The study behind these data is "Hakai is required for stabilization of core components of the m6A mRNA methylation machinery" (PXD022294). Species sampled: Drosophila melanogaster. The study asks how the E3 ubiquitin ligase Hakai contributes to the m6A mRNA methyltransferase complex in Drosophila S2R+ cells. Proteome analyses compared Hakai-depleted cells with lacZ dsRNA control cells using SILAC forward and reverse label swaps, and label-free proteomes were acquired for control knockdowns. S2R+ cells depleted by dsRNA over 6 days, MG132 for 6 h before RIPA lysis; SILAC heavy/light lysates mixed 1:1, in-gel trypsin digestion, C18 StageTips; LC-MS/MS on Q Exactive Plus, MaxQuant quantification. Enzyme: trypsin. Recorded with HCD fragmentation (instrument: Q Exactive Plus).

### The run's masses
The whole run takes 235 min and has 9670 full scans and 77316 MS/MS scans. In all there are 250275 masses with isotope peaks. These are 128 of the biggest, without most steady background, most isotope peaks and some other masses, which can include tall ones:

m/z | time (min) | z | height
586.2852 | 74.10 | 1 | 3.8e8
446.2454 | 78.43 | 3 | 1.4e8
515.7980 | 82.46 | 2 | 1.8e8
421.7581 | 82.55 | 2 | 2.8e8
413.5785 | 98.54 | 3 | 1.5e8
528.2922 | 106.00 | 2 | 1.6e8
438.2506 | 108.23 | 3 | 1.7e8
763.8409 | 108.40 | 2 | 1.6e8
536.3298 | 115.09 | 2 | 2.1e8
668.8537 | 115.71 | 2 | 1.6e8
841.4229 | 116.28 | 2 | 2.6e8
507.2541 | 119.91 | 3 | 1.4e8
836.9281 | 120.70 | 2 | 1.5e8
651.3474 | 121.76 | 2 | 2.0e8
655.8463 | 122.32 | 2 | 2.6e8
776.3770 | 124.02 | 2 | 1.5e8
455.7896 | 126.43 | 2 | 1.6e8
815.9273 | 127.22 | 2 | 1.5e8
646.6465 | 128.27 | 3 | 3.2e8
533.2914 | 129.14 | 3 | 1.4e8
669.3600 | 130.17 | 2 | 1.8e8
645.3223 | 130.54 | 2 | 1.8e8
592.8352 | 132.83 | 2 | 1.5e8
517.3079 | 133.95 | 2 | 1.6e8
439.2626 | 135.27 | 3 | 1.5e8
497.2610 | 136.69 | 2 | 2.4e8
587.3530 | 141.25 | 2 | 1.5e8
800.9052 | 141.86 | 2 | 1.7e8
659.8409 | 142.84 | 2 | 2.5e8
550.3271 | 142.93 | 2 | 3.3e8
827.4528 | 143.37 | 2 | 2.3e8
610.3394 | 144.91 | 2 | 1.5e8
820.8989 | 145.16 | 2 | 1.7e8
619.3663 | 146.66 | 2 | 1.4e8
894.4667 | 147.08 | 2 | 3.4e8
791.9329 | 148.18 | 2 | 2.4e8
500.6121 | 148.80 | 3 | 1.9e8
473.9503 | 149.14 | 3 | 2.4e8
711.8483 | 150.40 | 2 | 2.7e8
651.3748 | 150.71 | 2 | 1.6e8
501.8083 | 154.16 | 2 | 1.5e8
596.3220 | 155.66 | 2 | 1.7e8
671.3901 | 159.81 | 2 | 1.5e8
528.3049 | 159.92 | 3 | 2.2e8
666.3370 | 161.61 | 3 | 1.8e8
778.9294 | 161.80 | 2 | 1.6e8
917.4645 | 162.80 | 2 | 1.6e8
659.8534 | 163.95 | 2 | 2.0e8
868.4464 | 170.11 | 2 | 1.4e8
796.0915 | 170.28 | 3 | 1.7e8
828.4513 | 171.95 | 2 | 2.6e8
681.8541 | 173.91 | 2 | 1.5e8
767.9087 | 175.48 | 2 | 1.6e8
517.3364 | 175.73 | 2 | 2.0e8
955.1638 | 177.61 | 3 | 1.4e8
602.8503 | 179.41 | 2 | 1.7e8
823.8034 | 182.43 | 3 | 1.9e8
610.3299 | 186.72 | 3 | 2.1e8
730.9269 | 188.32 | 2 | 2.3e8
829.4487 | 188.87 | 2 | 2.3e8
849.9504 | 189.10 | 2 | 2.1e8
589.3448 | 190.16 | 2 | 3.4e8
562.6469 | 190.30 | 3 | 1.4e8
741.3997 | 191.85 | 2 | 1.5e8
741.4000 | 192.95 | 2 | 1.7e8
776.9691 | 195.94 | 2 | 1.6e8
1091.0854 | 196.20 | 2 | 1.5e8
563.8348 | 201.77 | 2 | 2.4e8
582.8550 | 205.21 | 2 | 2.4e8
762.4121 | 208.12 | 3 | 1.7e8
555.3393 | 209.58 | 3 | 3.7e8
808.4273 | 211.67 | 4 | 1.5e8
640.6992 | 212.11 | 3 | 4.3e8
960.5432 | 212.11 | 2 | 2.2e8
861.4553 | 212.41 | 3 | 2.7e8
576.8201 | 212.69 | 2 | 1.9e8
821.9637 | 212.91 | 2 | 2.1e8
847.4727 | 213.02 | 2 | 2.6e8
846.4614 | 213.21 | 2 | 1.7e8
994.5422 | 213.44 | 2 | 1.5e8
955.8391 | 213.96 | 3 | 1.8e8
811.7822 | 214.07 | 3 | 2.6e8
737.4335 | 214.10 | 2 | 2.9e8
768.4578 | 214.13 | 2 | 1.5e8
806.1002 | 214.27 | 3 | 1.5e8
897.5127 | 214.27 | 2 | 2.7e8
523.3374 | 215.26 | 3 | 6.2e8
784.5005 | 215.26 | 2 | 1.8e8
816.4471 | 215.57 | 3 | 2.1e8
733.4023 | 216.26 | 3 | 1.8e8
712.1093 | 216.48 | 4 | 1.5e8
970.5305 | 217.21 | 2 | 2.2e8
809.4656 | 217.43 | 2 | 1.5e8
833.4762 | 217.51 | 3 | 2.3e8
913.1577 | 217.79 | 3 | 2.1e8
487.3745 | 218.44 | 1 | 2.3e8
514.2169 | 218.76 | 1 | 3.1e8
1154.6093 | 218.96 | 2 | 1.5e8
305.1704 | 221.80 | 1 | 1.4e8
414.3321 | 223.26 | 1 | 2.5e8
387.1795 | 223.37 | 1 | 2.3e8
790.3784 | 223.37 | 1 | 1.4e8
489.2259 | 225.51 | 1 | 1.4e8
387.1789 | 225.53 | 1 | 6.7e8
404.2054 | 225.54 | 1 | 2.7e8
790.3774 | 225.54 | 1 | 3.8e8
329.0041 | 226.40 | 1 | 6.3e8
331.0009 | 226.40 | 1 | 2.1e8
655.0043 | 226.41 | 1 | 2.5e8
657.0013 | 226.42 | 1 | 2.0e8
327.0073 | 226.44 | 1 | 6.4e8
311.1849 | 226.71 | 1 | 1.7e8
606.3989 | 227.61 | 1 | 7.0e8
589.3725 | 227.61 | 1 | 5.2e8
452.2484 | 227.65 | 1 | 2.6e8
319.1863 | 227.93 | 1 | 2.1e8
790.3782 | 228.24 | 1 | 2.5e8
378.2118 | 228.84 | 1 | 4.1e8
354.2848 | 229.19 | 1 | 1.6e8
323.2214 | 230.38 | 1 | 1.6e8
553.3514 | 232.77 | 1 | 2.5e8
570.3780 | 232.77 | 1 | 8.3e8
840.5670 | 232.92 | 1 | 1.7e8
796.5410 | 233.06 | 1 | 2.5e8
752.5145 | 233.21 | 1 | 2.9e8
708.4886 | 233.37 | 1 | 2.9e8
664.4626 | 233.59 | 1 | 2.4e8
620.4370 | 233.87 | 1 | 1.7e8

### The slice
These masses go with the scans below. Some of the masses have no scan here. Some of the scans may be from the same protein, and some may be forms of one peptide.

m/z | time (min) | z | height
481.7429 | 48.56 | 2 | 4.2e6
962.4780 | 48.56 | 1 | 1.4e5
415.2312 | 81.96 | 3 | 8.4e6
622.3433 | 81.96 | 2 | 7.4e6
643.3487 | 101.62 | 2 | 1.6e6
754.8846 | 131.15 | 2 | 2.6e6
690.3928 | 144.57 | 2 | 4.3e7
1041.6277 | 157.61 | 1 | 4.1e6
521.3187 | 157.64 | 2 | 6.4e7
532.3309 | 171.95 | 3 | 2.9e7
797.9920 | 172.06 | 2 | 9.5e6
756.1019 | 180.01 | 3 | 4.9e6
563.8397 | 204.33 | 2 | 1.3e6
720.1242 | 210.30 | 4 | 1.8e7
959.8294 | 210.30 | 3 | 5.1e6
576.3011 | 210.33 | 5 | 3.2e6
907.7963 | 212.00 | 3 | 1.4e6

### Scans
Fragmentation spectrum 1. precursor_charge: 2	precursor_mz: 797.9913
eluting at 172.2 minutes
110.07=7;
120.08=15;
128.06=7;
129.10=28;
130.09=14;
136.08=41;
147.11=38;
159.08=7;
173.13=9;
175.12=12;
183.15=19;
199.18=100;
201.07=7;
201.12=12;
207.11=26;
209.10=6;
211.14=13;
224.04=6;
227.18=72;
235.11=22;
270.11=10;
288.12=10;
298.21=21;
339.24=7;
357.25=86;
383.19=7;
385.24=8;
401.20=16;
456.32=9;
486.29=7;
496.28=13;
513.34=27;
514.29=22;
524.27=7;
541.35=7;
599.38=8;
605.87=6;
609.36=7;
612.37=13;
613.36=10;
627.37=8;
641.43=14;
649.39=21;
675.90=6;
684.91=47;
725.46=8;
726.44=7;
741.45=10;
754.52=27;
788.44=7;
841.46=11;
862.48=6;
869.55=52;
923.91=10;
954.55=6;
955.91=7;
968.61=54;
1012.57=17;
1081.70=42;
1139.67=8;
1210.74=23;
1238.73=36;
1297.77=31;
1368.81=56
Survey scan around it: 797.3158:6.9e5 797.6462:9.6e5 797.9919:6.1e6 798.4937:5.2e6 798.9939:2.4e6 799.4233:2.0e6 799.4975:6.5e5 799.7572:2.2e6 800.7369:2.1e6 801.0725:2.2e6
First choice: LIASELVDLKGVPLK
Confidence in the match: very high
Matched peaks:
110.07=7 unassigned;
120.08=15 unassigned;
128.06=7 unassigned;
129.10=28 y1-H2O;
130.09=14 y1-NH3;
136.08=41 unassigned;
147.11=38 y1;
159.08=7 internal-AS;
173.13=9 unassigned;
175.12=12 unassigned;
183.15=19 internal-PL-CO;
199.18=100 a2;
201.07=7 unassigned;
201.12=12 unassigned;
207.11=26 unassigned;
209.10=6 unassigned;
211.14=13 internal-PL;
224.04=6 unassigned;
227.18=72 b2;
235.11=22 unassigned;
270.11=10 internal-ASE-H2O;
288.12=10 internal-ASE;
298.21=21 b3;
339.24=7 y3-H2O;
357.25=86 y3;
383.19=7 unassigned;
385.24=8 b4;
401.20=16 internal-IASE;
456.32=9 y4;
486.29=7 a5;
496.28=13 b5-H2O;
513.34=27 y5;
514.29=22 b5;
524.27=7 unassigned;
541.35=7 y10++;
599.38=8 a6;
605.87=6 y11++;
609.36=7 b6-H2O;
612.37=13 unassigned;
613.36=10 unassigned;
627.37=8 b6;
641.43=14 y6;
649.39=21 y12++;
675.90=6 y13-H2O++;
684.91=47 y13++;
725.46=8 unassigned;
726.44=7 b7;
741.45=10 y14++;
754.52=27 y7;
788.44=7 unassigned;
841.46=11 b8;
862.48=6 unassigned;
869.55=52 y8;
923.91=10 unassigned;
954.55=6 b9;
955.91=7 unassigned;
968.61=54 y9;
1012.57=17 unassigned;
1081.70=42 y10;
1139.67=8 b11;
1210.74=23 y11;
1238.73=36 b12;
1297.77=31 y12;
1368.81=56 y13

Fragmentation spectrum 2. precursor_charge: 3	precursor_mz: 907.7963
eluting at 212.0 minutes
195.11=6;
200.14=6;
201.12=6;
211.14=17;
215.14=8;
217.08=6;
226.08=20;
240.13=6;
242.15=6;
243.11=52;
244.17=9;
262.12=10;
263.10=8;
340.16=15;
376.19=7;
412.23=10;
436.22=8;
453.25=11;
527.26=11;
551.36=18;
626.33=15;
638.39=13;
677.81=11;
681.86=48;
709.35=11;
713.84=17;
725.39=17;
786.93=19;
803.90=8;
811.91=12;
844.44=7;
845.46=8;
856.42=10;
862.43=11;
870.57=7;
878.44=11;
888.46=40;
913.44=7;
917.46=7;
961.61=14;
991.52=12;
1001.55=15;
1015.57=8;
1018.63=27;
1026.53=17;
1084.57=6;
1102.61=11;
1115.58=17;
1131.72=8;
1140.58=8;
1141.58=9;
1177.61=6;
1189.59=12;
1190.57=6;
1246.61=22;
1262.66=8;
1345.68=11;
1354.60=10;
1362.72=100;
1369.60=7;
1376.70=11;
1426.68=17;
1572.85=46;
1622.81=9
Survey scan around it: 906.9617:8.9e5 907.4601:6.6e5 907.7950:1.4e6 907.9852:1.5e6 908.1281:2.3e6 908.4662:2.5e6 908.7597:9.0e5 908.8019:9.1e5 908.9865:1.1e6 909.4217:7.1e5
First choice: SELEHLFGLYGVNFNIYVVDHQK
Confidence in the match: very high
Matched peaks:
195.11=6 unassigned;
200.14=6 unassigned;
201.12=6 unassigned;
211.14=17 unassigned;
215.14=8 unassigned;
217.08=6 b2;
226.08=20 unassigned;
240.13=6 unassigned;
242.15=6 unassigned;
243.11=52 unassigned;
244.17=9 unassigned;
262.12=10 unassigned;
263.10=8 unassigned;
340.16=15 unassigned;
376.19=7 unassigned;
412.23=10 y3;
436.22=8 y7-NH3++;
453.25=11 unassigned;
527.26=11 y4;
551.36=18 unassigned;
626.33=15 y5;
638.39=13 unassigned;
677.81=11 unassigned;
681.86=48 unassigned;
709.35=11 b6;
713.84=17 unassigned;
725.39=17 y6;
786.93=19 unassigned;
803.90=8 b14++;
811.91=12 unassigned;
844.44=7 unassigned;
845.46=8 unassigned;
856.42=10 b7;
862.43=11 unassigned;
870.57=7 unassigned;
878.44=11 unassigned;
888.46=40 y7;
913.44=7 b8;
917.46=7 b16++;
961.61=14 unassigned;
991.52=12 unassigned;
1001.55=15 y8;
1015.57=8 unassigned;
1018.63=27 unassigned;
1026.53=17 b9;
1084.57=6 unassigned;
1102.61=11 unassigned;
1115.58=17 y9;
1131.72=8 unassigned;
1140.58=8 unassigned;
1141.58=9 unassigned;
1177.61=6 unassigned;
1189.59=12 b10;
1190.57=6 unassigned;
1246.61=22 b11;
1262.66=8 y10;
1345.68=11 b12;
1354.60=10 unassigned;
1362.72=100 unassigned;
1369.60=7 unassigned;
1376.70=11 y11;
1426.68=17 unassigned;
1572.85=46 unassigned;
1622.81=9 unassigned

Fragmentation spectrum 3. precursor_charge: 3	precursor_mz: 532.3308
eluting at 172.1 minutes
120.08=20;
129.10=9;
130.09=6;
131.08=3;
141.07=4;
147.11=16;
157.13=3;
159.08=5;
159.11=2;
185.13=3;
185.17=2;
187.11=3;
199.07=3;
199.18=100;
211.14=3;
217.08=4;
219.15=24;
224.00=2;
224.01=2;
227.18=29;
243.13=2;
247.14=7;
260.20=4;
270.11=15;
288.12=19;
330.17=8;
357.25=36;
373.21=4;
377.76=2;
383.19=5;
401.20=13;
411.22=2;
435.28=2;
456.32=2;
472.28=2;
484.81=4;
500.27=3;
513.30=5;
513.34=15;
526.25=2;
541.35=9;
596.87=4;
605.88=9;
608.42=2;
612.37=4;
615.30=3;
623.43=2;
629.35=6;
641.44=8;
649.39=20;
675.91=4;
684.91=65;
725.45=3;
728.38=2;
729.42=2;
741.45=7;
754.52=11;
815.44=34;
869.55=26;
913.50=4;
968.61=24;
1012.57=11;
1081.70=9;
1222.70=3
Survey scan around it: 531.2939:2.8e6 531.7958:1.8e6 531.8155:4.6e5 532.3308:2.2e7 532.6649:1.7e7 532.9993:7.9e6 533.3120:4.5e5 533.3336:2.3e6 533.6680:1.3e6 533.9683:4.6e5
Same neutral mass as scan 1, at another charge and at about the same time. Shared peaks include scan 1's y8, y9, y10, y10++, y11++, y12++, y13++ and y14++.
First choice: LIASELVDLKGVPLK
Confidence in the match: very high
Matched peaks:
120.08=20 unassigned;
129.10=9 y1-H2O;
130.09=6 y1-NH3;
131.08=3 internal-AS-CO;
141.07=4 internal-AS-H2O;
147.11=16 y1;
157.13=3 internal-IA-CO;
159.08=5 internal-AS;
159.11=2 unassigned;
185.13=3 internal-IA;
185.17=2 unassigned;
187.11=3 unassigned;
199.07=3 internal-SE-H2O;
199.18=100 a2;
211.14=3 internal-PL;
217.08=4 internal-SE;
219.15=24 unassigned;
224.00=2 unassigned;
224.01=2 unassigned;
227.18=29 b2;
243.13=2 internal-EL;
247.14=7 unassigned;
260.20=4 y2;
270.11=15 internal-ASE-H2O;
288.12=19 internal-ASE;
330.17=8 internal-SEL;
357.25=36 y3;
373.21=4 unassigned;
377.76=2 y7++;
383.19=5 unassigned;
401.20=13 internal-IASE;
411.22=2 unassigned;
435.28=2 y8++;
456.32=2 y4;
472.28=2 unassigned;
484.81=4 y9++;
500.27=3 unassigned;
513.30=5 unassigned;
513.34=15 y5;
526.25=2 unassigned;
541.35=9 y10++;
596.87=4 y11-H2O++;
605.88=9 y11++;
608.42=2 unassigned;
612.37=4 unassigned;
615.30=3 unassigned;
623.43=2 unassigned;
629.35=6 unassigned;
641.44=8 y6;
649.39=20 y12++;
675.91=4 y13-H2O++;
684.91=65 y13++;
725.45=3 unassigned;
728.38=2 unassigned;
729.42=2 unassigned;
741.45=7 y14++;
754.52=11 y7;
815.44=34 unassigned;
869.55=26 y8;
913.50=4 unassigned;
968.61=24 y9;
1012.57=11 unassigned;
1081.70=9 y10;
1222.70=3 unassigned

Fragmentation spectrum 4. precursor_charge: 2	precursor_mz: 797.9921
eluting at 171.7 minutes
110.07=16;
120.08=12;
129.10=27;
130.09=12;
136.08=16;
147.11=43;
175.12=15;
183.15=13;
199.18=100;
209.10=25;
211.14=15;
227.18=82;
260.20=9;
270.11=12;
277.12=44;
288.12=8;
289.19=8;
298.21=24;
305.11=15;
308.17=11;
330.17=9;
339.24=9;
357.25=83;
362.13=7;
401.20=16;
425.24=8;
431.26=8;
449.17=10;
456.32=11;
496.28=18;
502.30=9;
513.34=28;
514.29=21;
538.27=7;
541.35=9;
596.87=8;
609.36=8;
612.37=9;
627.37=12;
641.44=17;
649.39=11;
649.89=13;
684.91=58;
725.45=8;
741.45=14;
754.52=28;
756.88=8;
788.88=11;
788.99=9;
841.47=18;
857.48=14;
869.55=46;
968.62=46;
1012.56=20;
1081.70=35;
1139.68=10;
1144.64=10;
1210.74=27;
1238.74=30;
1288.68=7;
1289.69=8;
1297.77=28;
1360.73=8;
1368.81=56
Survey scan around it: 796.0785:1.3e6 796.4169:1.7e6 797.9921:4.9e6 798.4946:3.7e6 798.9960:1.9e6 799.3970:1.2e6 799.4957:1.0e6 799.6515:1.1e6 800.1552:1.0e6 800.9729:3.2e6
The same neutral mass as scan 3, in a different charge state and at about the same time. Shared peaks include scan 3's y7, y8, y9, y10, y10++, y12++, y13++ and y14++.
First choice: LIASELVDLKGVPLK
Confidence in the match: very high
Matched peaks:
110.07=16 unassigned;
120.08=12 unassigned;
129.10=27 y1-H2O;
130.09=12 y1-NH3;
136.08=16 unassigned;
147.11=43 y1;
175.12=15 unassigned;
183.15=13 internal-PL-CO;
199.18=100 a2;
209.10=25 unassigned;
211.14=15 internal-PL;
227.18=82 b2;
260.20=9 y2;
270.11=12 internal-ASE-H2O;
277.12=44 unassigned;
288.12=8 internal-ASE;
289.19=8 unassigned;
298.21=24 b3;
305.11=15 unassigned;
308.17=11 unassigned;
330.17=9 internal-SEL;
339.24=9 y3-H2O;
357.25=83 y3;
362.13=7 unassigned;
401.20=16 internal-IASE;
425.24=8 unassigned;
431.26=8 unassigned;
449.17=10 unassigned;
456.32=11 y4;
496.28=18 b5-H2O;
502.30=9 unassigned;
513.34=28 y5;
514.29=21 b5;
538.27=7 unassigned;
541.35=9 y10++;
596.87=8 y11-H2O++;
609.36=8 b6-H2O;
612.37=9 unassigned;
627.37=12 b6;
641.44=17 y6;
649.39=11 y12++;
649.89=13 y12++ 13C;
684.91=58 y13++;
725.45=8 unassigned;
741.45=14 y14++;
754.52=28 y7;
756.88=8 unassigned;
788.88=11 unassigned;
788.99=9 prec-H2O++;
841.47=18 b8;
857.48=14 unassigned;
869.55=46 y8;
968.62=46 y9;
1012.56=20 unassigned;
1081.70=35 y10;
1139.68=10 b11;
1144.64=10 unassigned;
1210.74=27 y11;
1238.74=30 b12;
1288.68=7 unassigned;
1289.69=8 unassigned;
1297.77=28 y12;
1360.73=8 unassigned;
1368.81=56 y13

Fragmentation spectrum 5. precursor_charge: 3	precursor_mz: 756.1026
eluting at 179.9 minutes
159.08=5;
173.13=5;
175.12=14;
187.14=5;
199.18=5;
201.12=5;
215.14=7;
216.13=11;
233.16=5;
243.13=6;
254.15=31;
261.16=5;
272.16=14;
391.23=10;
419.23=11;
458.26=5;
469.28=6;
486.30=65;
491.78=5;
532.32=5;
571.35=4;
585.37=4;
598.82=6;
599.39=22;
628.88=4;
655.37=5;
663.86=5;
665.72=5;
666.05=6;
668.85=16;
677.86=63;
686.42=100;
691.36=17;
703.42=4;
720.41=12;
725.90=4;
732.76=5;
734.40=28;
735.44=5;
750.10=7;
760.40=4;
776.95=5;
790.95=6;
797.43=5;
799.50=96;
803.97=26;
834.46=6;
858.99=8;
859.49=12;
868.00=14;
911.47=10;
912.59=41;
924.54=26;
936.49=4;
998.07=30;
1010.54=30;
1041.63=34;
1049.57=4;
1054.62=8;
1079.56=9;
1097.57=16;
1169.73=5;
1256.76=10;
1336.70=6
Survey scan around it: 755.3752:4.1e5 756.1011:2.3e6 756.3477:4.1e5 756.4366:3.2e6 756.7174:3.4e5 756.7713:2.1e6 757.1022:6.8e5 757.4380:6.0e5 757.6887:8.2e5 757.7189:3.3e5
First choice: ASLFLQHNVSKEIISLPTLR
Confidence in the match: very high
Matched peaks:
159.08=5 b2;
173.13=5 internal-SL-CO;
175.12=14 y1;
187.14=5 internal-TL-CO;
199.18=5 unassigned;
201.12=5 internal-SL;
215.14=7 internal-TL;
216.13=11 internal-SK;
233.16=5 internal-LF-CO;
243.13=6 internal-EI;
254.15=31 b3-H2O;
261.16=5 internal-LF;
272.16=14 b3;
391.23=10 a4;
419.23=11 b4;
458.26=5 internal-SKEI;
469.28=6 y4-NH3;
486.30=65 y4;
491.78=5 unassigned;
532.32=5 b5;
571.35=4 unassigned;
585.37=4 y10++;
598.82=6 unassigned;
599.39=22 y5;
628.88=4 y11++;
655.37=5 unassigned;
663.86=5 unassigned;
665.72=5 y17+++;
666.05=6 y17+++ 13C;
668.85=16 b12-H2O++;
677.86=63 b12++;
686.42=100 y6;
691.36=17 unassigned;
703.42=4 y18+++;
720.41=12 unassigned;
725.90=4 unassigned;
732.76=5 unassigned;
734.40=28 b13++;
735.44=5 y13++;
750.10=7 prec-H2O+++;
760.40=4 unassigned;
776.95=5 unassigned;
790.95=6 b14++;
797.43=5 b7;
799.50=96 y7;
803.97=26 y14++;
834.46=6 b15++;
858.99=8 y15-H2O++;
859.49=12 y15-NH3++;
868.00=14 y15++;
911.47=10 b8;
912.59=41 y8;
924.54=26 y16++;
936.49=4 unassigned;
998.07=30 y17++;
1010.54=30 b9;
1041.63=34 y9;
1049.57=4 unassigned;
1054.62=8 y18++;
1079.56=9 b10-H2O;
1097.57=16 b10;
1169.73=5 y10;
1256.76=10 y11;
1336.70=6 b12-H2O

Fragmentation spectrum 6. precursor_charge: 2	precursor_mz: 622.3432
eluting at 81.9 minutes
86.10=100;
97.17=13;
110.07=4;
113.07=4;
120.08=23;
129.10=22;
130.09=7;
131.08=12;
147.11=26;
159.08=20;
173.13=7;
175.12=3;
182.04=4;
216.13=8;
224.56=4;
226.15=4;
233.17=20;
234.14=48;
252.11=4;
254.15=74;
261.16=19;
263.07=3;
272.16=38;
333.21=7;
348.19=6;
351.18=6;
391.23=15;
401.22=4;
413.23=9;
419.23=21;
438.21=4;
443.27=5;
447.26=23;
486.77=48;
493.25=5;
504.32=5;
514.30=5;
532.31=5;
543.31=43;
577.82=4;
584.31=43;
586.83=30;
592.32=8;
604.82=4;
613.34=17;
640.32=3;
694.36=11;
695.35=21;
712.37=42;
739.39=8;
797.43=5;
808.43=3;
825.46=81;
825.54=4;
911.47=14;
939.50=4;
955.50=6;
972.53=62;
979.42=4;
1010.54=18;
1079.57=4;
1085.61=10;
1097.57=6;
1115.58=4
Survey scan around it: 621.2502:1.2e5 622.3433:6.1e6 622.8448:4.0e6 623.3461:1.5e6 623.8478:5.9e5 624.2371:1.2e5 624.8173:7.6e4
Relative to scan 5, this peptide measures about 1022.61 Da lighter. Recurring here: that scan's b2, b3, b4, b5, b7, b8, b9 and b10. Shifted by that mass, divided by the ion's charge: scan 5's y10 to 147.11 (y1 here), y11 to 234.14 (y2 here), y16++ to 413.23 (y7++ here), y17++ to 486.77 (y8++ here), y18++ to 543.31 (y9++ here).
First choice: ASLFLQHNVSK
Confidence in the match: very high
Matched peaks:
86.10=100 Imm-L/I;
97.17=13 unassigned;
110.07=4 Imm-H;
113.07=4 unassigned;
120.08=23 Imm-F;
129.10=22 y1-H2O;
130.09=7 y1-NH3;
131.08=12 a2;
147.11=26 y1;
159.08=20 b2;
173.13=7 unassigned;
175.12=3 unassigned;
182.04=4 unassigned;
216.13=8 y2-H2O;
224.56=4 unassigned;
226.15=4 unassigned;
233.17=20 internal-LF-CO;
234.14=48 y2;
252.11=4 internal-HN;
254.15=74 b3-H2O;
261.16=19 internal-LF;
263.07=3 unassigned;
272.16=38 b3;
333.21=7 y3;
348.19=6 internal-SLF;
351.18=6 internal-HNV;
391.23=15 a4;
401.22=4 b4-H2O;
413.23=9 y7++;
419.23=21 b4;
438.21=4 internal-HNVS;
443.27=5 unassigned;
447.26=23 y4;
486.77=48 y8++;
493.25=5 internal-LQHN;
504.32=5 a5;
514.30=5 b5-H2O;
532.31=5 b5;
543.31=43 y9++;
577.82=4 y10-H2O++;
584.31=43 y5;
586.83=30 y10++;
592.32=8 unassigned;
604.82=4 unassigned;
613.34=17 prec-H2O++;
640.32=3 unassigned;
694.36=11 y6-H2O;
695.35=21 y6-NH3;
712.37=42 y6;
739.39=8 unassigned;
797.43=5 b7;
808.43=3 y7-NH3;
825.46=81 y7;
825.54=4 unassigned;
911.47=14 b8;
939.50=4 unassigned;
955.50=6 y8-NH3;
972.53=62 y8;
979.42=4 unassigned;
1010.54=18 b9;
1079.57=4 b10-H2O;
1085.61=10 y9;
1097.57=6 b10;
1115.58=4 unassigned

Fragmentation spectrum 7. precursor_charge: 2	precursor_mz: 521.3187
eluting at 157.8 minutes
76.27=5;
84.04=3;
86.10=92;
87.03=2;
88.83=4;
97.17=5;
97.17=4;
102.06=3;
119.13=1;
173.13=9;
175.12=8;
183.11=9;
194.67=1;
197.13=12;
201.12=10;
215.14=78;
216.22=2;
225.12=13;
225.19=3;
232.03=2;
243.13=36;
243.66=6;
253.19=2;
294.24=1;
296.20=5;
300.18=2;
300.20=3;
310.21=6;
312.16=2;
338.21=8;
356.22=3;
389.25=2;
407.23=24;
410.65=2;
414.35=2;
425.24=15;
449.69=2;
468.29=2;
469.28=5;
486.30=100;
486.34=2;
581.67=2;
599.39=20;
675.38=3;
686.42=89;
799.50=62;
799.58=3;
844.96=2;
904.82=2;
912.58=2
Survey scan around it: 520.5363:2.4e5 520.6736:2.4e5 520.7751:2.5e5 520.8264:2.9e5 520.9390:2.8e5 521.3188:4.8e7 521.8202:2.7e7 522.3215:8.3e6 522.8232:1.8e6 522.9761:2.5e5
Relative to scan 5, the neutral mass is about 1224.66 Da lighter. The peaks in common include scan 5's y1, y4, y5, y6, y7 and y8.
First choice: EIISLPTLR
Confidence in the match: very high
Matched peaks:
76.27=5 unassigned;
84.04=3 Imm-E-H2O;
86.10=92 Imm-L/I;
87.03=2 unassigned;
88.83=4 unassigned;
97.17=5 unassigned;
97.17=4 unassigned;
102.06=3 a1;
119.13=1 unassigned;
173.13=9 internal-IS-CO;
175.12=8 y1;
183.11=9 internal-IS-H2O;
194.67=1 unassigned;
197.13=12 unassigned;
201.12=10 internal-IS;
215.14=78 a2;
216.22=2 unassigned;
225.12=13 b2-H2O;
225.19=3 unassigned;
232.03=2 unassigned;
243.13=36 b2;
243.66=6 y4++;
253.19=2 unassigned;
294.24=1 unassigned;
296.20=5 unassigned;
300.18=2 unassigned;
300.20=3 y5++;
310.21=6 unassigned;
312.16=2 unassigned;
338.21=8 b3-H2O;
356.22=3 b3;
389.25=2 y3;
407.23=24 unassigned;
410.65=2 unassigned;
414.35=2 unassigned;
425.24=15 b4-H2O;
449.69=2 unassigned;
468.29=2 y4-H2O;
469.28=5 y4-NH3;
486.30=100 y4;
486.34=2 unassigned;
581.67=2 unassigned;
599.39=20 y5;
675.38=3 unassigned;
686.42=89 y6;
799.50=62 y7;
799.58=3 unassigned;
844.96=2 unassigned;
904.82=2 unassigned;
912.58=2 y8

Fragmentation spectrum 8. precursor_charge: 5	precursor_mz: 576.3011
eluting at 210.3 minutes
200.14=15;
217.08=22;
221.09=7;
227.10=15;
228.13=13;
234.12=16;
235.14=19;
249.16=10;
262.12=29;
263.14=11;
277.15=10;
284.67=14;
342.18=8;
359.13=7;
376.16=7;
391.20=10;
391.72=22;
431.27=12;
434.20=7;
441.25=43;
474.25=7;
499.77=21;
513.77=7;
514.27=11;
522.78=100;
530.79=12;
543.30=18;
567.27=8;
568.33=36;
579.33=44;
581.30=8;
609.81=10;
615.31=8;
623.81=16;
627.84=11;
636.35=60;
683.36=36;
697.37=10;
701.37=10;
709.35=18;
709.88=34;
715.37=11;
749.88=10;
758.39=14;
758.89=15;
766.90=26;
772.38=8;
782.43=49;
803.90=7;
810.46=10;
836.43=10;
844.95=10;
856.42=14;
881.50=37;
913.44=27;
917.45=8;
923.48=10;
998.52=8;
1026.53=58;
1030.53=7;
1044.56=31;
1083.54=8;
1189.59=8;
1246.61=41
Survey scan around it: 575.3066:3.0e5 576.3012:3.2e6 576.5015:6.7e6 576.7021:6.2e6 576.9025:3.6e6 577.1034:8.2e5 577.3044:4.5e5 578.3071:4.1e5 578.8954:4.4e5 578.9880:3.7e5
Against scan 2, this peptide measures about 156.10 Da heavier. The peaks in common include scan 2's b2, b6, b7, b8, b9, b10, b11 and b14++. Shifted by that mass: that scan's y3 to 568.33 (y4 here), y4 to 683.36 (y5 here), y5 to 782.43 (y6 here), y6 to 881.50 (y7 here), y7 to 1044.56 (y8 here).
First choice: SELEHLFGLYGVNFNIYVVDHQKR
Confidence in the match: very high
Matched peaks:
200.14=15 internal-NI-CO;
217.08=22 b2;
221.09=7 internal-YG;
227.10=15 unassigned;
228.13=13 internal-NI;
234.12=16 internal-NF-CO;
235.14=19 internal-YV-CO;
249.16=10 internal-LY-CO;
262.12=29 internal-NF;
263.14=11 internal-YV;
277.15=10 internal-LY;
284.67=14 y4++;
342.18=8 y5++;
359.13=7 unassigned;
376.16=7 internal-NFN;
391.20=10 internal-NIY;
391.72=22 y6++;
431.27=12 y3;
434.20=7 internal-YGVN;
441.25=43 y7++;
474.25=7 unassigned;
499.77=21 unassigned;
513.77=7 b9++;
514.27=11 y8-NH3++;
522.78=100 y8++;
530.79=12 unassigned;
543.30=18 unassigned;
567.27=8 unassigned;
568.33=36 y4;
579.33=44 y9++;
581.30=8 unassigned;
609.81=10 unassigned;
615.31=8 unassigned;
623.81=16 b11++;
627.84=11 y10-NH3++;
636.35=60 y10++;
683.36=36 y5;
697.37=10 unassigned;
701.37=10 y11-NH3++;
709.35=18 b6;
709.88=34 y11++;
715.37=11 unassigned;
749.88=10 unassigned;
758.39=14 y12-NH3++;
758.89=15 y12-NH3++ 13C;
766.90=26 y12++;
772.38=8 unassigned;
782.43=49 y6;
803.90=7 b14++;
810.46=10 unassigned;
836.43=10 y14-NH3++;
844.95=10 y14++;
856.42=14 b7;
881.50=37 y7;
913.44=27 b8;
917.45=8 unassigned;
923.48=10 unassigned;
998.52=8 a9;
1026.53=58 b9;
1030.53=7 unassigned;
1044.56=31 y8;
1083.54=8 unassigned;
1189.59=8 b10;
1246.61=41 b11

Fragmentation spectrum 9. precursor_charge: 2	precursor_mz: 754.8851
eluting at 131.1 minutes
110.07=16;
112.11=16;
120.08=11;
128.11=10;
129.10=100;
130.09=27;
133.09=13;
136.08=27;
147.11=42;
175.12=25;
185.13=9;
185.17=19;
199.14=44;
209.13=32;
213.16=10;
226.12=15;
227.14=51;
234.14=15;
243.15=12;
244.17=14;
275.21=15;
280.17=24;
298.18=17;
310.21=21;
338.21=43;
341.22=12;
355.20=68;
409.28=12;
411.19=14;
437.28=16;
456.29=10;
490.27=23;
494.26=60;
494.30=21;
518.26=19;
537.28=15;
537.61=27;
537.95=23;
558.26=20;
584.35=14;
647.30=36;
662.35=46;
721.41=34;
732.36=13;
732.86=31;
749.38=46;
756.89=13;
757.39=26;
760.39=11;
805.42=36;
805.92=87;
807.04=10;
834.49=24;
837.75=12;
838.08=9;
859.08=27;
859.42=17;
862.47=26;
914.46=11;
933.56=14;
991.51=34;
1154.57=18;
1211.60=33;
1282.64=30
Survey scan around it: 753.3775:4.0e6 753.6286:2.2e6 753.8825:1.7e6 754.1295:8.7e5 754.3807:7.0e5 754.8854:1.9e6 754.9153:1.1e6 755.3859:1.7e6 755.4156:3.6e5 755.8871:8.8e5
First choice: (+26.02)-LSAGYELSPAPYSK
Confidence in the match: high
Matched peaks:
110.07=16 unassigned;
112.11=16 a1;
120.08=11 unassigned;
128.11=10 unassigned;
129.10=100 y1-H2O;
130.09=27 y1-NH3;
133.09=13 unassigned;
136.08=27 Imm-Y;
147.11=42 y1;
175.12=25 unassigned;
185.13=9 unassigned;
185.17=19 unassigned;
199.14=44 a2;
209.13=32 b2-H2O;
213.16=10 unassigned;
226.12=15 unassigned;
227.14=51 b2;
234.14=15 y2;
243.15=12 unassigned;
244.17=14 unassigned;
275.21=15 unassigned;
280.17=24 b3-H2O;
298.18=17 b3;
310.21=21 unassigned;
338.21=43 unassigned;
341.22=12 unassigned;
355.20=68 b4;
409.28=12 unassigned;
411.19=14 unassigned;
437.28=16 unassigned;
456.29=10 unassigned;
490.27=23 a5;
494.26=60 y4;
494.30=21 unassigned;
518.26=19 b5;
537.28=15 unassigned;
537.61=27 unassigned;
537.95=23 unassigned;
558.26=20 unassigned;
584.35=14 unassigned;
647.30=36 b6;
662.35=46 y6;
721.41=34 unassigned;
732.36=13 y7-NH3;
732.86=31 unassigned;
749.38=46 y7;
756.89=13 unassigned;
757.39=26 unassigned;
760.39=11 b7;
805.42=36 unassigned;
805.92=87 unassigned;
807.04=10 unassigned;
834.49=24 unassigned;
837.75=12 unassigned;
838.08=9 unassigned;
859.08=27 unassigned;
859.42=17 unassigned;
862.47=26 y8;
914.46=11 unassigned;
933.56=14 unassigned;
991.51=34 y9;
1154.57=18 y10;
1211.60=33 y11;
1282.64=30 y12

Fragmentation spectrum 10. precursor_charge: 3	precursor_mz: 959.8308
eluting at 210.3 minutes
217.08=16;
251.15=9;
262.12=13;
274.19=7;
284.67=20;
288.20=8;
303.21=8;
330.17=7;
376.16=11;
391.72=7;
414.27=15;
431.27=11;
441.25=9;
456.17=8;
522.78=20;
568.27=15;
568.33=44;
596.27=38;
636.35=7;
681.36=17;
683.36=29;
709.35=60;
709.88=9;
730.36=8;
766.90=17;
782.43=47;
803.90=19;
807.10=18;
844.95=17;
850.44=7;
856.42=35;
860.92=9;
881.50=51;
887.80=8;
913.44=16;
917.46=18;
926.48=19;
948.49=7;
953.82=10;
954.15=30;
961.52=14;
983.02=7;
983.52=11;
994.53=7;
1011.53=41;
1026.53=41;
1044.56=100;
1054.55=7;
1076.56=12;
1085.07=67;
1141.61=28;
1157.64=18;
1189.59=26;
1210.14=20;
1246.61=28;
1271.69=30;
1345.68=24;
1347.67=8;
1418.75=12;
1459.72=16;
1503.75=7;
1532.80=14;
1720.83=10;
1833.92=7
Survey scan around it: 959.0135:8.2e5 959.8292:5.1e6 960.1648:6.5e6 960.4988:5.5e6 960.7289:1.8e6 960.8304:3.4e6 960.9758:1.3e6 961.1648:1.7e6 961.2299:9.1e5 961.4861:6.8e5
Same neutral mass as scan 8, at another charge and at about the same time. Recurring here: that scan's y7, y7++, y8, y8++, y10++, y11++, y12++ and y14++.
First choice: SELEHLFGLYGVNFNIYVVDHQKR
Confidence in the match: very high
Matched peaks:
217.08=16 b2;
251.15=9 internal-HL;
262.12=13 internal-NF;
274.19=7 unassigned;
284.67=20 y4++;
288.20=8 unassigned;
303.21=8 y2;
330.17=7 b3;
376.16=11 internal-NFN;
391.72=7 y6++;
414.27=15 unassigned;
431.27=11 y3;
441.25=9 y7++;
456.17=8 unassigned;
522.78=20 y8++;
568.27=15 a5;
568.33=44 y4;
596.27=38 b5;
636.35=7 y10++;
681.36=17 a6;
683.36=29 y5;
709.35=60 b6;
709.88=9 y11++;
730.36=8 b13++;
766.90=17 y12++;
782.43=47 y6;
803.90=19 b14++;
807.10=18 unassigned;
844.95=17 y14++;
850.44=7 unassigned;
856.42=35 b7;
860.92=9 b15++;
881.50=51 y7;
887.80=8 y22+++;
913.44=16 b8;
917.46=18 b16++;
926.48=19 y15++;
948.49=7 unassigned;
953.82=10 prec-H2O+++;
954.15=30 prec-NH3+++;
961.52=14 unassigned;
983.02=7 y16++;
983.52=11 y16++ 13C;
994.53=7 unassigned;
1011.53=41 y17++;
1026.53=41 b9;
1044.56=100 y8;
1054.55=7 unassigned;
1076.56=12 y18-NH3++;
1085.07=67 y18++;
1141.61=28 y19++;
1157.64=18 y9;
1189.59=26 b10;
1210.14=20 y20++;
1246.61=28 b11;
1271.69=30 y10;
1345.68=24 b12;
1347.67=8 unassigned;
1418.75=12 y11;
1459.72=16 b13;
1503.75=7 unassigned;
1532.80=14 y12;
1720.83=10 b15;
1833.92=7 b16

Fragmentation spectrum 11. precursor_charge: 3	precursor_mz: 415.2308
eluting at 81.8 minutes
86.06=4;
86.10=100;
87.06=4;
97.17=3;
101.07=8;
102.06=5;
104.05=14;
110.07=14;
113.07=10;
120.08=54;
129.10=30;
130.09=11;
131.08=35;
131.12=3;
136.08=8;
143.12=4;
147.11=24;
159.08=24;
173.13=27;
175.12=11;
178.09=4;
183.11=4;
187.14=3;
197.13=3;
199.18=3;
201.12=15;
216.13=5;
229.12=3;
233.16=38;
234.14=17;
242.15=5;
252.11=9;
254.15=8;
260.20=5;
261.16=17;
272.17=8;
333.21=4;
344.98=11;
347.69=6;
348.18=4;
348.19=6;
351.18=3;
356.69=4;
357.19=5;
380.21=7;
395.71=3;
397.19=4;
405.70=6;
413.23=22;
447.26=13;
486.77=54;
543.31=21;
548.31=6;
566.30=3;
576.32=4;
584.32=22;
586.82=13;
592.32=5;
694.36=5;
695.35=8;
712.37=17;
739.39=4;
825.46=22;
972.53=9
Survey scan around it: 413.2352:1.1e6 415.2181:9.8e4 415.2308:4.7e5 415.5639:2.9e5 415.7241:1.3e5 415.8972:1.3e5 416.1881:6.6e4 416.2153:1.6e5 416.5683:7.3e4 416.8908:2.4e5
The same neutral mass as scan 6, at another charge and at about the same time. The peaks in common include scan 6's y5, y6, y7, y7++, y8, y8++, y9++ and y10++.
First choice: ASLFLQHNVSK
Confidence in the match: very high
Matched peaks:
86.06=4 unassigned;
86.10=100 Imm-L/I;
87.06=4 Imm-N;
97.17=3 unassigned;
101.07=8 Imm-Q;
102.06=5 unassigned;
104.05=14 unassigned;
110.07=14 Imm-H;
113.07=10 unassigned;
120.08=54 Imm-F;
129.10=30 y1-H2O;
130.09=11 y1-NH3;
131.08=35 a2;
131.12=3 unassigned;
136.08=8 unassigned;
143.12=4 unassigned;
147.11=24 y1;
159.08=24 b2;
173.13=27 internal-SL-CO;
175.12=11 unassigned;
178.09=4 unassigned;
183.11=4 internal-SL-H2O;
187.14=3 unassigned;
197.13=3 unassigned;
199.18=3 unassigned;
201.12=15 internal-SL;
216.13=5 y2-H2O;
229.12=3 unassigned;
233.16=38 internal-LF-CO;
234.14=17 y2;
242.15=5 internal-LQ;
252.11=9 internal-HN;
254.15=8 b3-H2O;
260.20=5 unassigned;
261.16=17 internal-LF;
272.17=8 unassigned;
333.21=4 y3;
344.98=11 unassigned;
347.69=6 y6-H2O++;
348.18=4 y6-NH3++;
348.19=6 internal-SLF;
351.18=3 internal-HNV;
356.69=4 y6++;
357.19=5 unassigned;
380.21=7 unassigned;
395.71=3 unassigned;
397.19=4 unassigned;
405.70=6 unassigned;
413.23=22 y7++;
447.26=13 y4;
486.77=54 y8++;
543.31=21 y9++;
548.31=6 unassigned;
566.30=3 y5-H2O;
576.32=4 unassigned;
584.32=22 y5;
586.82=13 y10++;
592.32=5 unassigned;
694.36=5 y6-H2O;
695.35=8 y6-NH3;
712.37=17 y6;
739.39=4 unassigned;
825.46=22 y7;
972.53=9 y8

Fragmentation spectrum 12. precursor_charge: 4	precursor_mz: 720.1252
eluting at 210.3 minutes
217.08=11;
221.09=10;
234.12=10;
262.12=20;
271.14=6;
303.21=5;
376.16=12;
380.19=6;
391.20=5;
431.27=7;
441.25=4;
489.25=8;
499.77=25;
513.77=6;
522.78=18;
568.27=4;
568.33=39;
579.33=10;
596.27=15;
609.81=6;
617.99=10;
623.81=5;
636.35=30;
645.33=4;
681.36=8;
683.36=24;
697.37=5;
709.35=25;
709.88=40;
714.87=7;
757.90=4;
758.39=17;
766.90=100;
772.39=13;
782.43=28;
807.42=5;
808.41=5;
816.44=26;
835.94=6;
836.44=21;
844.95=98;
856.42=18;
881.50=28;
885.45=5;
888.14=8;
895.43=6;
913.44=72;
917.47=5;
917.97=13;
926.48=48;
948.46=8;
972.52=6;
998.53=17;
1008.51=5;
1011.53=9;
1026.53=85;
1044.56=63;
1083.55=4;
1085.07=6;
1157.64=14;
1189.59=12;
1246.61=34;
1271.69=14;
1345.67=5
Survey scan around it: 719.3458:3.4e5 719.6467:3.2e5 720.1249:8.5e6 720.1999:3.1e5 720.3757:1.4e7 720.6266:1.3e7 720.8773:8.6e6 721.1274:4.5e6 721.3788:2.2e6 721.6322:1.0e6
Same neutral mass as scan 10, at another charge and at about the same time. The peaks in common include scan 10's y10, y10++, y11++, y12++, y14++, y15++, y17++ and y18++.
First choice: SELEHLFGLYGVNFNIYVVDHQKR
Confidence in the match: very high
Matched peaks:
217.08=11 b2;
221.09=10 internal-YG;
234.12=10 internal-NF-CO;
262.12=20 internal-NF;
271.14=6 internal-GVN;
303.21=5 y2;
376.16=12 internal-NFN;
380.19=6 internal-LEH;
391.20=5 internal-NIY;
431.27=7 y3;
441.25=4 y7++;
489.25=8 internal-NFNI;
499.77=25 unassigned;
513.77=6 b9++;
522.78=18 y8++;
568.27=4 a5;
568.33=39 y4;
579.33=10 y9++;
596.27=15 b5;
609.81=6 unassigned;
617.99=10 y15+++;
623.81=5 b11++;
636.35=30 y10++;
645.33=4 unassigned;
681.36=8 a6;
683.36=24 y5;
697.37=5 unassigned;
709.35=25 b6;
709.88=40 y11++;
714.87=7 unassigned;
757.90=4 y12-H2O++;
758.39=17 y12-NH3++;
766.90=100 y12++;
772.39=13 unassigned;
782.43=28 y6;
807.42=5 y13-H2O++;
808.41=5 unassigned;
816.44=26 y13++;
835.94=6 y14-H2O++;
836.44=21 y14-NH3++;
844.95=98 y14++;
856.42=18 b7;
881.50=28 y7;
885.45=5 a8;
888.14=8 unassigned;
895.43=6 b8-H2O;
913.44=72 b8;
917.47=5 unassigned;
917.97=13 y15-NH3++;
926.48=48 y15++;
948.46=8 unassigned;
972.52=6 unassigned;
998.53=17 a9;
1008.51=5 b9-H2O;
1011.53=9 y17++;
1026.53=85 b9;
1044.56=63 y8;
1083.55=4 unassigned;
1085.07=6 y18++;
1157.64=14 y9;
1189.59=12 b10;
1246.61=34 b11;
1271.69=14 y10;
1345.67=5 b12

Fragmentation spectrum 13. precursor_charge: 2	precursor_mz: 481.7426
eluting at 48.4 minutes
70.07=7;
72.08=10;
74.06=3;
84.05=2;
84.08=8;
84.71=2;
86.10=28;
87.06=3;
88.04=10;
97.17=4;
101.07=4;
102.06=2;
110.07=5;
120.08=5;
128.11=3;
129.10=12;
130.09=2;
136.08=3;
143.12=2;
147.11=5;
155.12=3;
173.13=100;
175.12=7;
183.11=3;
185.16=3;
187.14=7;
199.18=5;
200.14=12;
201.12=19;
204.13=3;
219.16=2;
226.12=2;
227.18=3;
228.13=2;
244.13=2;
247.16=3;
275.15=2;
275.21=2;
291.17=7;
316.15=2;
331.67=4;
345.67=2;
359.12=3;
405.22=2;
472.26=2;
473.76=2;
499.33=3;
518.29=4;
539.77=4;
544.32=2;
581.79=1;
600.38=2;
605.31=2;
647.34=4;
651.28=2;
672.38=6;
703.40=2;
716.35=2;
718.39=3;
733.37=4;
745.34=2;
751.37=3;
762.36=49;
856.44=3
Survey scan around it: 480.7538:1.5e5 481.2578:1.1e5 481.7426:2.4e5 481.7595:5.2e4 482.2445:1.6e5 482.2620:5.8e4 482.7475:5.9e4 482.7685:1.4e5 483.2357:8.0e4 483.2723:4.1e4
First choice: SIDENLSGK
Confidence in the match: very high
Matched peaks:
70.07=7 unassigned;
72.08=10 unassigned;
74.06=3 unassigned;
84.05=2 Imm-E-H2O;
84.08=8 Imm-K-NH3;
84.71=2 unassigned;
86.10=28 Imm-L/I;
87.06=3 Imm-N;
88.04=10 Imm-D;
97.17=4 unassigned;
101.07=4 unassigned;
102.06=2 Imm-E;
110.07=5 unassigned;
120.08=5 unassigned;
128.11=3 unassigned;
129.10=12 y1-H2O;
130.09=2 y1-NH3;
136.08=3 unassigned;
143.12=2 unassigned;
147.11=5 y1;
155.12=3 unassigned;
173.13=100 a2;
175.12=7 unassigned;
183.11=3 b2-H2O;
185.16=3 unassigned;
187.14=7 unassigned;
199.18=5 unassigned;
200.14=12 internal-NL-CO;
201.12=19 b2;
204.13=3 y2;
219.16=2 unassigned;
226.12=2 unassigned;
227.18=3 unassigned;
228.13=2 internal-NL;
244.13=2 unassigned;
247.16=3 unassigned;
275.15=2 unassigned;
275.21=2 unassigned;
291.17=7 y3;
316.15=2 b3;
331.67=4 unassigned;
345.67=2 unassigned;
359.12=3 internal-DEN;
405.22=2 unassigned;
472.26=2 unassigned;
473.76=2 unassigned;
499.33=3 unassigned;
518.29=4 y5;
539.77=4 unassigned;
544.32=2 unassigned;
581.79=1 unassigned;
600.38=2 unassigned;
605.31=2 unassigned;
647.34=4 y6;
651.28=2 unassigned;
672.38=6 unassigned;
703.40=2 unassigned;
716.35=2 unassigned;
718.39=3 unassigned;
733.37=4 unassigned;
745.34=2 unassigned;
751.37=3 unassigned;
762.36=49 y7;
856.44=3 unassigned

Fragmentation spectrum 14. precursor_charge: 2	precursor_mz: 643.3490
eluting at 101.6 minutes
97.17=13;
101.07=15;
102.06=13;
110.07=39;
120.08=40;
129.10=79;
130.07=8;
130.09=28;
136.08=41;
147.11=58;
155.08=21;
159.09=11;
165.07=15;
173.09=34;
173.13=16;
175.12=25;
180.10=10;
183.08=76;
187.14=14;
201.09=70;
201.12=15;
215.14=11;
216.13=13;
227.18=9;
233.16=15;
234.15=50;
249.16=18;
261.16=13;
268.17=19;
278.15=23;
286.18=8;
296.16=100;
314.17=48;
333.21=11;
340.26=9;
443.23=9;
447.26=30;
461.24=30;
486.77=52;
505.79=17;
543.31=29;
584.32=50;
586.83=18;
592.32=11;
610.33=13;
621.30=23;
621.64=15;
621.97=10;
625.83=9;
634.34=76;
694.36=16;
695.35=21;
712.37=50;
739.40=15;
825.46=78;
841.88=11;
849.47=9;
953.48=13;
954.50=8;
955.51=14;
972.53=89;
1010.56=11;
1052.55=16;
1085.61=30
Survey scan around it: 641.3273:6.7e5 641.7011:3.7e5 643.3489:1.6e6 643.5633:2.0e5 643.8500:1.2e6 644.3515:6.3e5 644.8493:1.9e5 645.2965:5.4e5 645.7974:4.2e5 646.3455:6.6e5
Compared with scan 6, this peptide measures about 42.01 Da heavier. Shared peaks include scan 6's y5, y6, y7, y8, y8++, y9, y9++ and y10++. Shifted by that mass: scan 6's b2 to 201.09, b3 to 314.17, b4 to 461.24, b8 to 953.48, b9 to 1052.55.
First choice: (+42.01)-ASLFLQHNVSK
Confidence in the match: high
Matched peaks:
97.17=13 unassigned;
101.07=15 Imm-Q;
102.06=13 unassigned;
110.07=39 Imm-H;
120.08=40 Imm-F;
129.10=79 y1-H2O;
130.07=8 unassigned;
130.09=28 y1-NH3;
136.08=41 unassigned;
147.11=58 y1;
155.08=21 unassigned;
159.09=11 unassigned;
165.07=15 unassigned;
173.09=34 a2;
173.13=16 internal-SL-CO;
175.12=25 unassigned;
180.10=10 unassigned;
183.08=76 b2-H2O;
187.14=14 unassigned;
201.09=70 b2;
201.12=15 internal-SL;
215.14=11 unassigned;
216.13=13 y2-H2O;
227.18=9 unassigned;
233.16=15 internal-LF-CO;
234.15=50 y2;
249.16=18 unassigned;
261.16=13 internal-LF;
268.17=19 unassigned;
278.15=23 unassigned;
286.18=8 a3;
296.16=100 b3-H2O;
314.17=48 b3;
333.21=11 y3;
340.26=9 unassigned;
443.23=9 b4-H2O;
447.26=30 y4;
461.24=30 b4;
486.77=52 y8++;
505.79=17 unassigned;
543.31=29 y9++;
584.32=50 y5;
586.83=18 y10++;
592.32=11 unassigned;
610.33=13 unassigned;
621.30=23 unassigned;
621.64=15 unassigned;
621.97=10 unassigned;
625.83=9 unassigned;
634.34=76 prec-H2O++;
694.36=16 y6-H2O;
695.35=21 y6-NH3;
712.37=50 y6;
739.40=15 unassigned;
825.46=78 y7;
841.88=11 unassigned;
849.47=9 unassigned;
953.48=13 b8;
954.50=8 unassigned;
955.51=14 unassigned;
972.53=89 y8;
1010.56=11 unassigned;
1052.55=16 b9;
1085.61=30 y9

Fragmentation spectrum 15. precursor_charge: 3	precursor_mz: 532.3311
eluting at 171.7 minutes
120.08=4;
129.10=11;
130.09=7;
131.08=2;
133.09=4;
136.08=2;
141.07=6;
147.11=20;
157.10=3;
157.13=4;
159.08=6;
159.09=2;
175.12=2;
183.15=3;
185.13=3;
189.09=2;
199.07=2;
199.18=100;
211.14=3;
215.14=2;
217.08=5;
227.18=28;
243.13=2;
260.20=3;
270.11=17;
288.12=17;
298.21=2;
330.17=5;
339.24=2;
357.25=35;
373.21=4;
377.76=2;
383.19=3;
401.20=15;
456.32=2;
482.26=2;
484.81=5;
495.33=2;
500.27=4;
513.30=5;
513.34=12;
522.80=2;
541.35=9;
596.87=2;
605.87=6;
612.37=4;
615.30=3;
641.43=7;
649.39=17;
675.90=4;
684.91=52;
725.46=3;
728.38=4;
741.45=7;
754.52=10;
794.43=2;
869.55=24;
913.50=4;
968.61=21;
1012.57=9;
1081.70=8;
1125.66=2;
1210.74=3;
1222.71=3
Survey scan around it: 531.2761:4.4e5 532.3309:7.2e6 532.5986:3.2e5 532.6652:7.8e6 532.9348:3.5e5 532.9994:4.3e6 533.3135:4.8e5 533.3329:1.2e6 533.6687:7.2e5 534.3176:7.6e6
The same precursor as scan 3 and at about the same time. Shared peaks include that scan's y9, y9++, y10, y10++, y11++, y12++, y13++ and y14++.
First choice: LIASELVDLKGVPLK
Confidence in the match: very high
Matched peaks:
120.08=4 unassigned;
129.10=11 y1-H2O;
130.09=7 y1-NH3;
131.08=2 internal-AS-CO;
133.09=4 unassigned;
136.08=2 unassigned;
141.07=6 internal-AS-H2O;
147.11=20 y1;
157.10=3 internal-GV;
157.13=4 internal-IA-CO;
159.08=6 internal-AS;
159.09=2 unassigned;
175.12=2 unassigned;
183.15=3 internal-PL-CO;
185.13=3 internal-IA;
189.09=2 internal-SE-CO;
199.07=2 internal-SE-H2O;
199.18=100 a2;
211.14=3 internal-PL;
215.14=2 internal-EL-CO;
217.08=5 internal-SE;
227.18=28 b2;
243.13=2 internal-EL;
260.20=3 y2;
270.11=17 internal-ASE-H2O;
288.12=17 internal-ASE;
298.21=2 b3;
330.17=5 internal-SEL;
339.24=2 y3-H2O;
357.25=35 y3;
373.21=4 unassigned;
377.76=2 y7++;
383.19=3 unassigned;
401.20=15 internal-IASE;
456.32=2 y4;
482.26=2 unassigned;
484.81=5 y9++;
495.33=2 unassigned;
500.27=4 unassigned;
513.30=5 unassigned;
513.34=12 y5;
522.80=2 unassigned;
541.35=9 y10++;
596.87=2 y11-H2O++;
605.87=6 y11++;
612.37=4 unassigned;
615.30=3 unassigned;
641.43=7 y6;
649.39=17 y12++;
675.90=4 y13-H2O++;
684.91=52 y13++;
725.46=3 unassigned;
728.38=4 unassigned;
741.45=7 y14++;
754.52=10 y7;
794.43=2 unassigned;
869.55=24 y8;
913.50=4 unassigned;
968.61=21 y9;
1012.57=9 unassigned;
1081.70=8 y10;
1125.66=2 unassigned;
1210.74=3 y11;
1222.71=3 unassigned

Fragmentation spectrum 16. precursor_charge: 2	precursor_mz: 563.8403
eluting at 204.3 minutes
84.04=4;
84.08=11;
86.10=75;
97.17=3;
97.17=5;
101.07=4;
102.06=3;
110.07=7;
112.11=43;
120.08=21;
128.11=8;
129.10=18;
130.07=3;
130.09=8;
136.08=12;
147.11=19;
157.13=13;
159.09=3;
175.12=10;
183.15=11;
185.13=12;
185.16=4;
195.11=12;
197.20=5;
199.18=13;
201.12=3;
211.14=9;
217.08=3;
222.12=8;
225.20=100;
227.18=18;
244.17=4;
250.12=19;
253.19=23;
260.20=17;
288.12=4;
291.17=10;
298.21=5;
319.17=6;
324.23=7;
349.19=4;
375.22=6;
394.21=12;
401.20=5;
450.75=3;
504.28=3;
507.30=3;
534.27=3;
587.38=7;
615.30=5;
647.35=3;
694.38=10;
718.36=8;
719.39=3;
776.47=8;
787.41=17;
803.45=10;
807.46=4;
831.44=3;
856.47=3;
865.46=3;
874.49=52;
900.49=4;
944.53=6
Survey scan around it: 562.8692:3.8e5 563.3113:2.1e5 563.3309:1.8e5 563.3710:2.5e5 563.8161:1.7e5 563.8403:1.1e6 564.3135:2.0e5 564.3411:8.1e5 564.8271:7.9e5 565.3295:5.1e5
First choice: unidentified

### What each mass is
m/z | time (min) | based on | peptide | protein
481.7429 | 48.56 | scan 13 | SIDENLSGK | IleRS
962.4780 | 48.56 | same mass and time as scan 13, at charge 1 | SIDENLSGK | IleRS
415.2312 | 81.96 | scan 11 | ASLFLQHNVSK | IleRS
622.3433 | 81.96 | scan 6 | ASLFLQHNVSK | IleRS
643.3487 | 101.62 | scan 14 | (+42.01)-ASLFLQHNVSK | IleRS
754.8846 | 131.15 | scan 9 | (+26.02)-LSAGYELSPAPYSK | IleRS
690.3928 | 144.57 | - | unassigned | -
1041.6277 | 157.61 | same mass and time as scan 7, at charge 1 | EIISLPTLR | IleRS
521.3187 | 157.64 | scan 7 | EIISLPTLR | IleRS
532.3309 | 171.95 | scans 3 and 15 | LIASELVDLKGVPLK | IleRS
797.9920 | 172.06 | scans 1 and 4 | LIASELVDLKGVPLK | IleRS
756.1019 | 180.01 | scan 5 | ASLFLQHNVSKEIISLPTLR | IleRS
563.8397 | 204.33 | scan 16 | unassigned | -
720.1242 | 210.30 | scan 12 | SELEHLFGLYGVNFNIYVVDHQKR | IleRS
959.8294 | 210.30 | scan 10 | SELEHLFGLYGVNFNIYVVDHQKR | IleRS
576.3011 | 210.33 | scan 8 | SELEHLFGLYGVNFNIYVVDHQKR | IleRS
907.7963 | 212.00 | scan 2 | SELEHLFGLYGVNFNIYVVDHQK | IleRS

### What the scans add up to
- Scans 1, 2, 3, 4, 5, 6, 7, 8, 9, 10, 11, 12, 13, 14 and 15: 8 peptides of Isoleucine--tRNA ligase, cytoplasmic (IleRS, Q8MSW0). These scans cover residues 1076-1090, 1125-1168, 1174-1182 and 1195-1208 of its 1229 residues.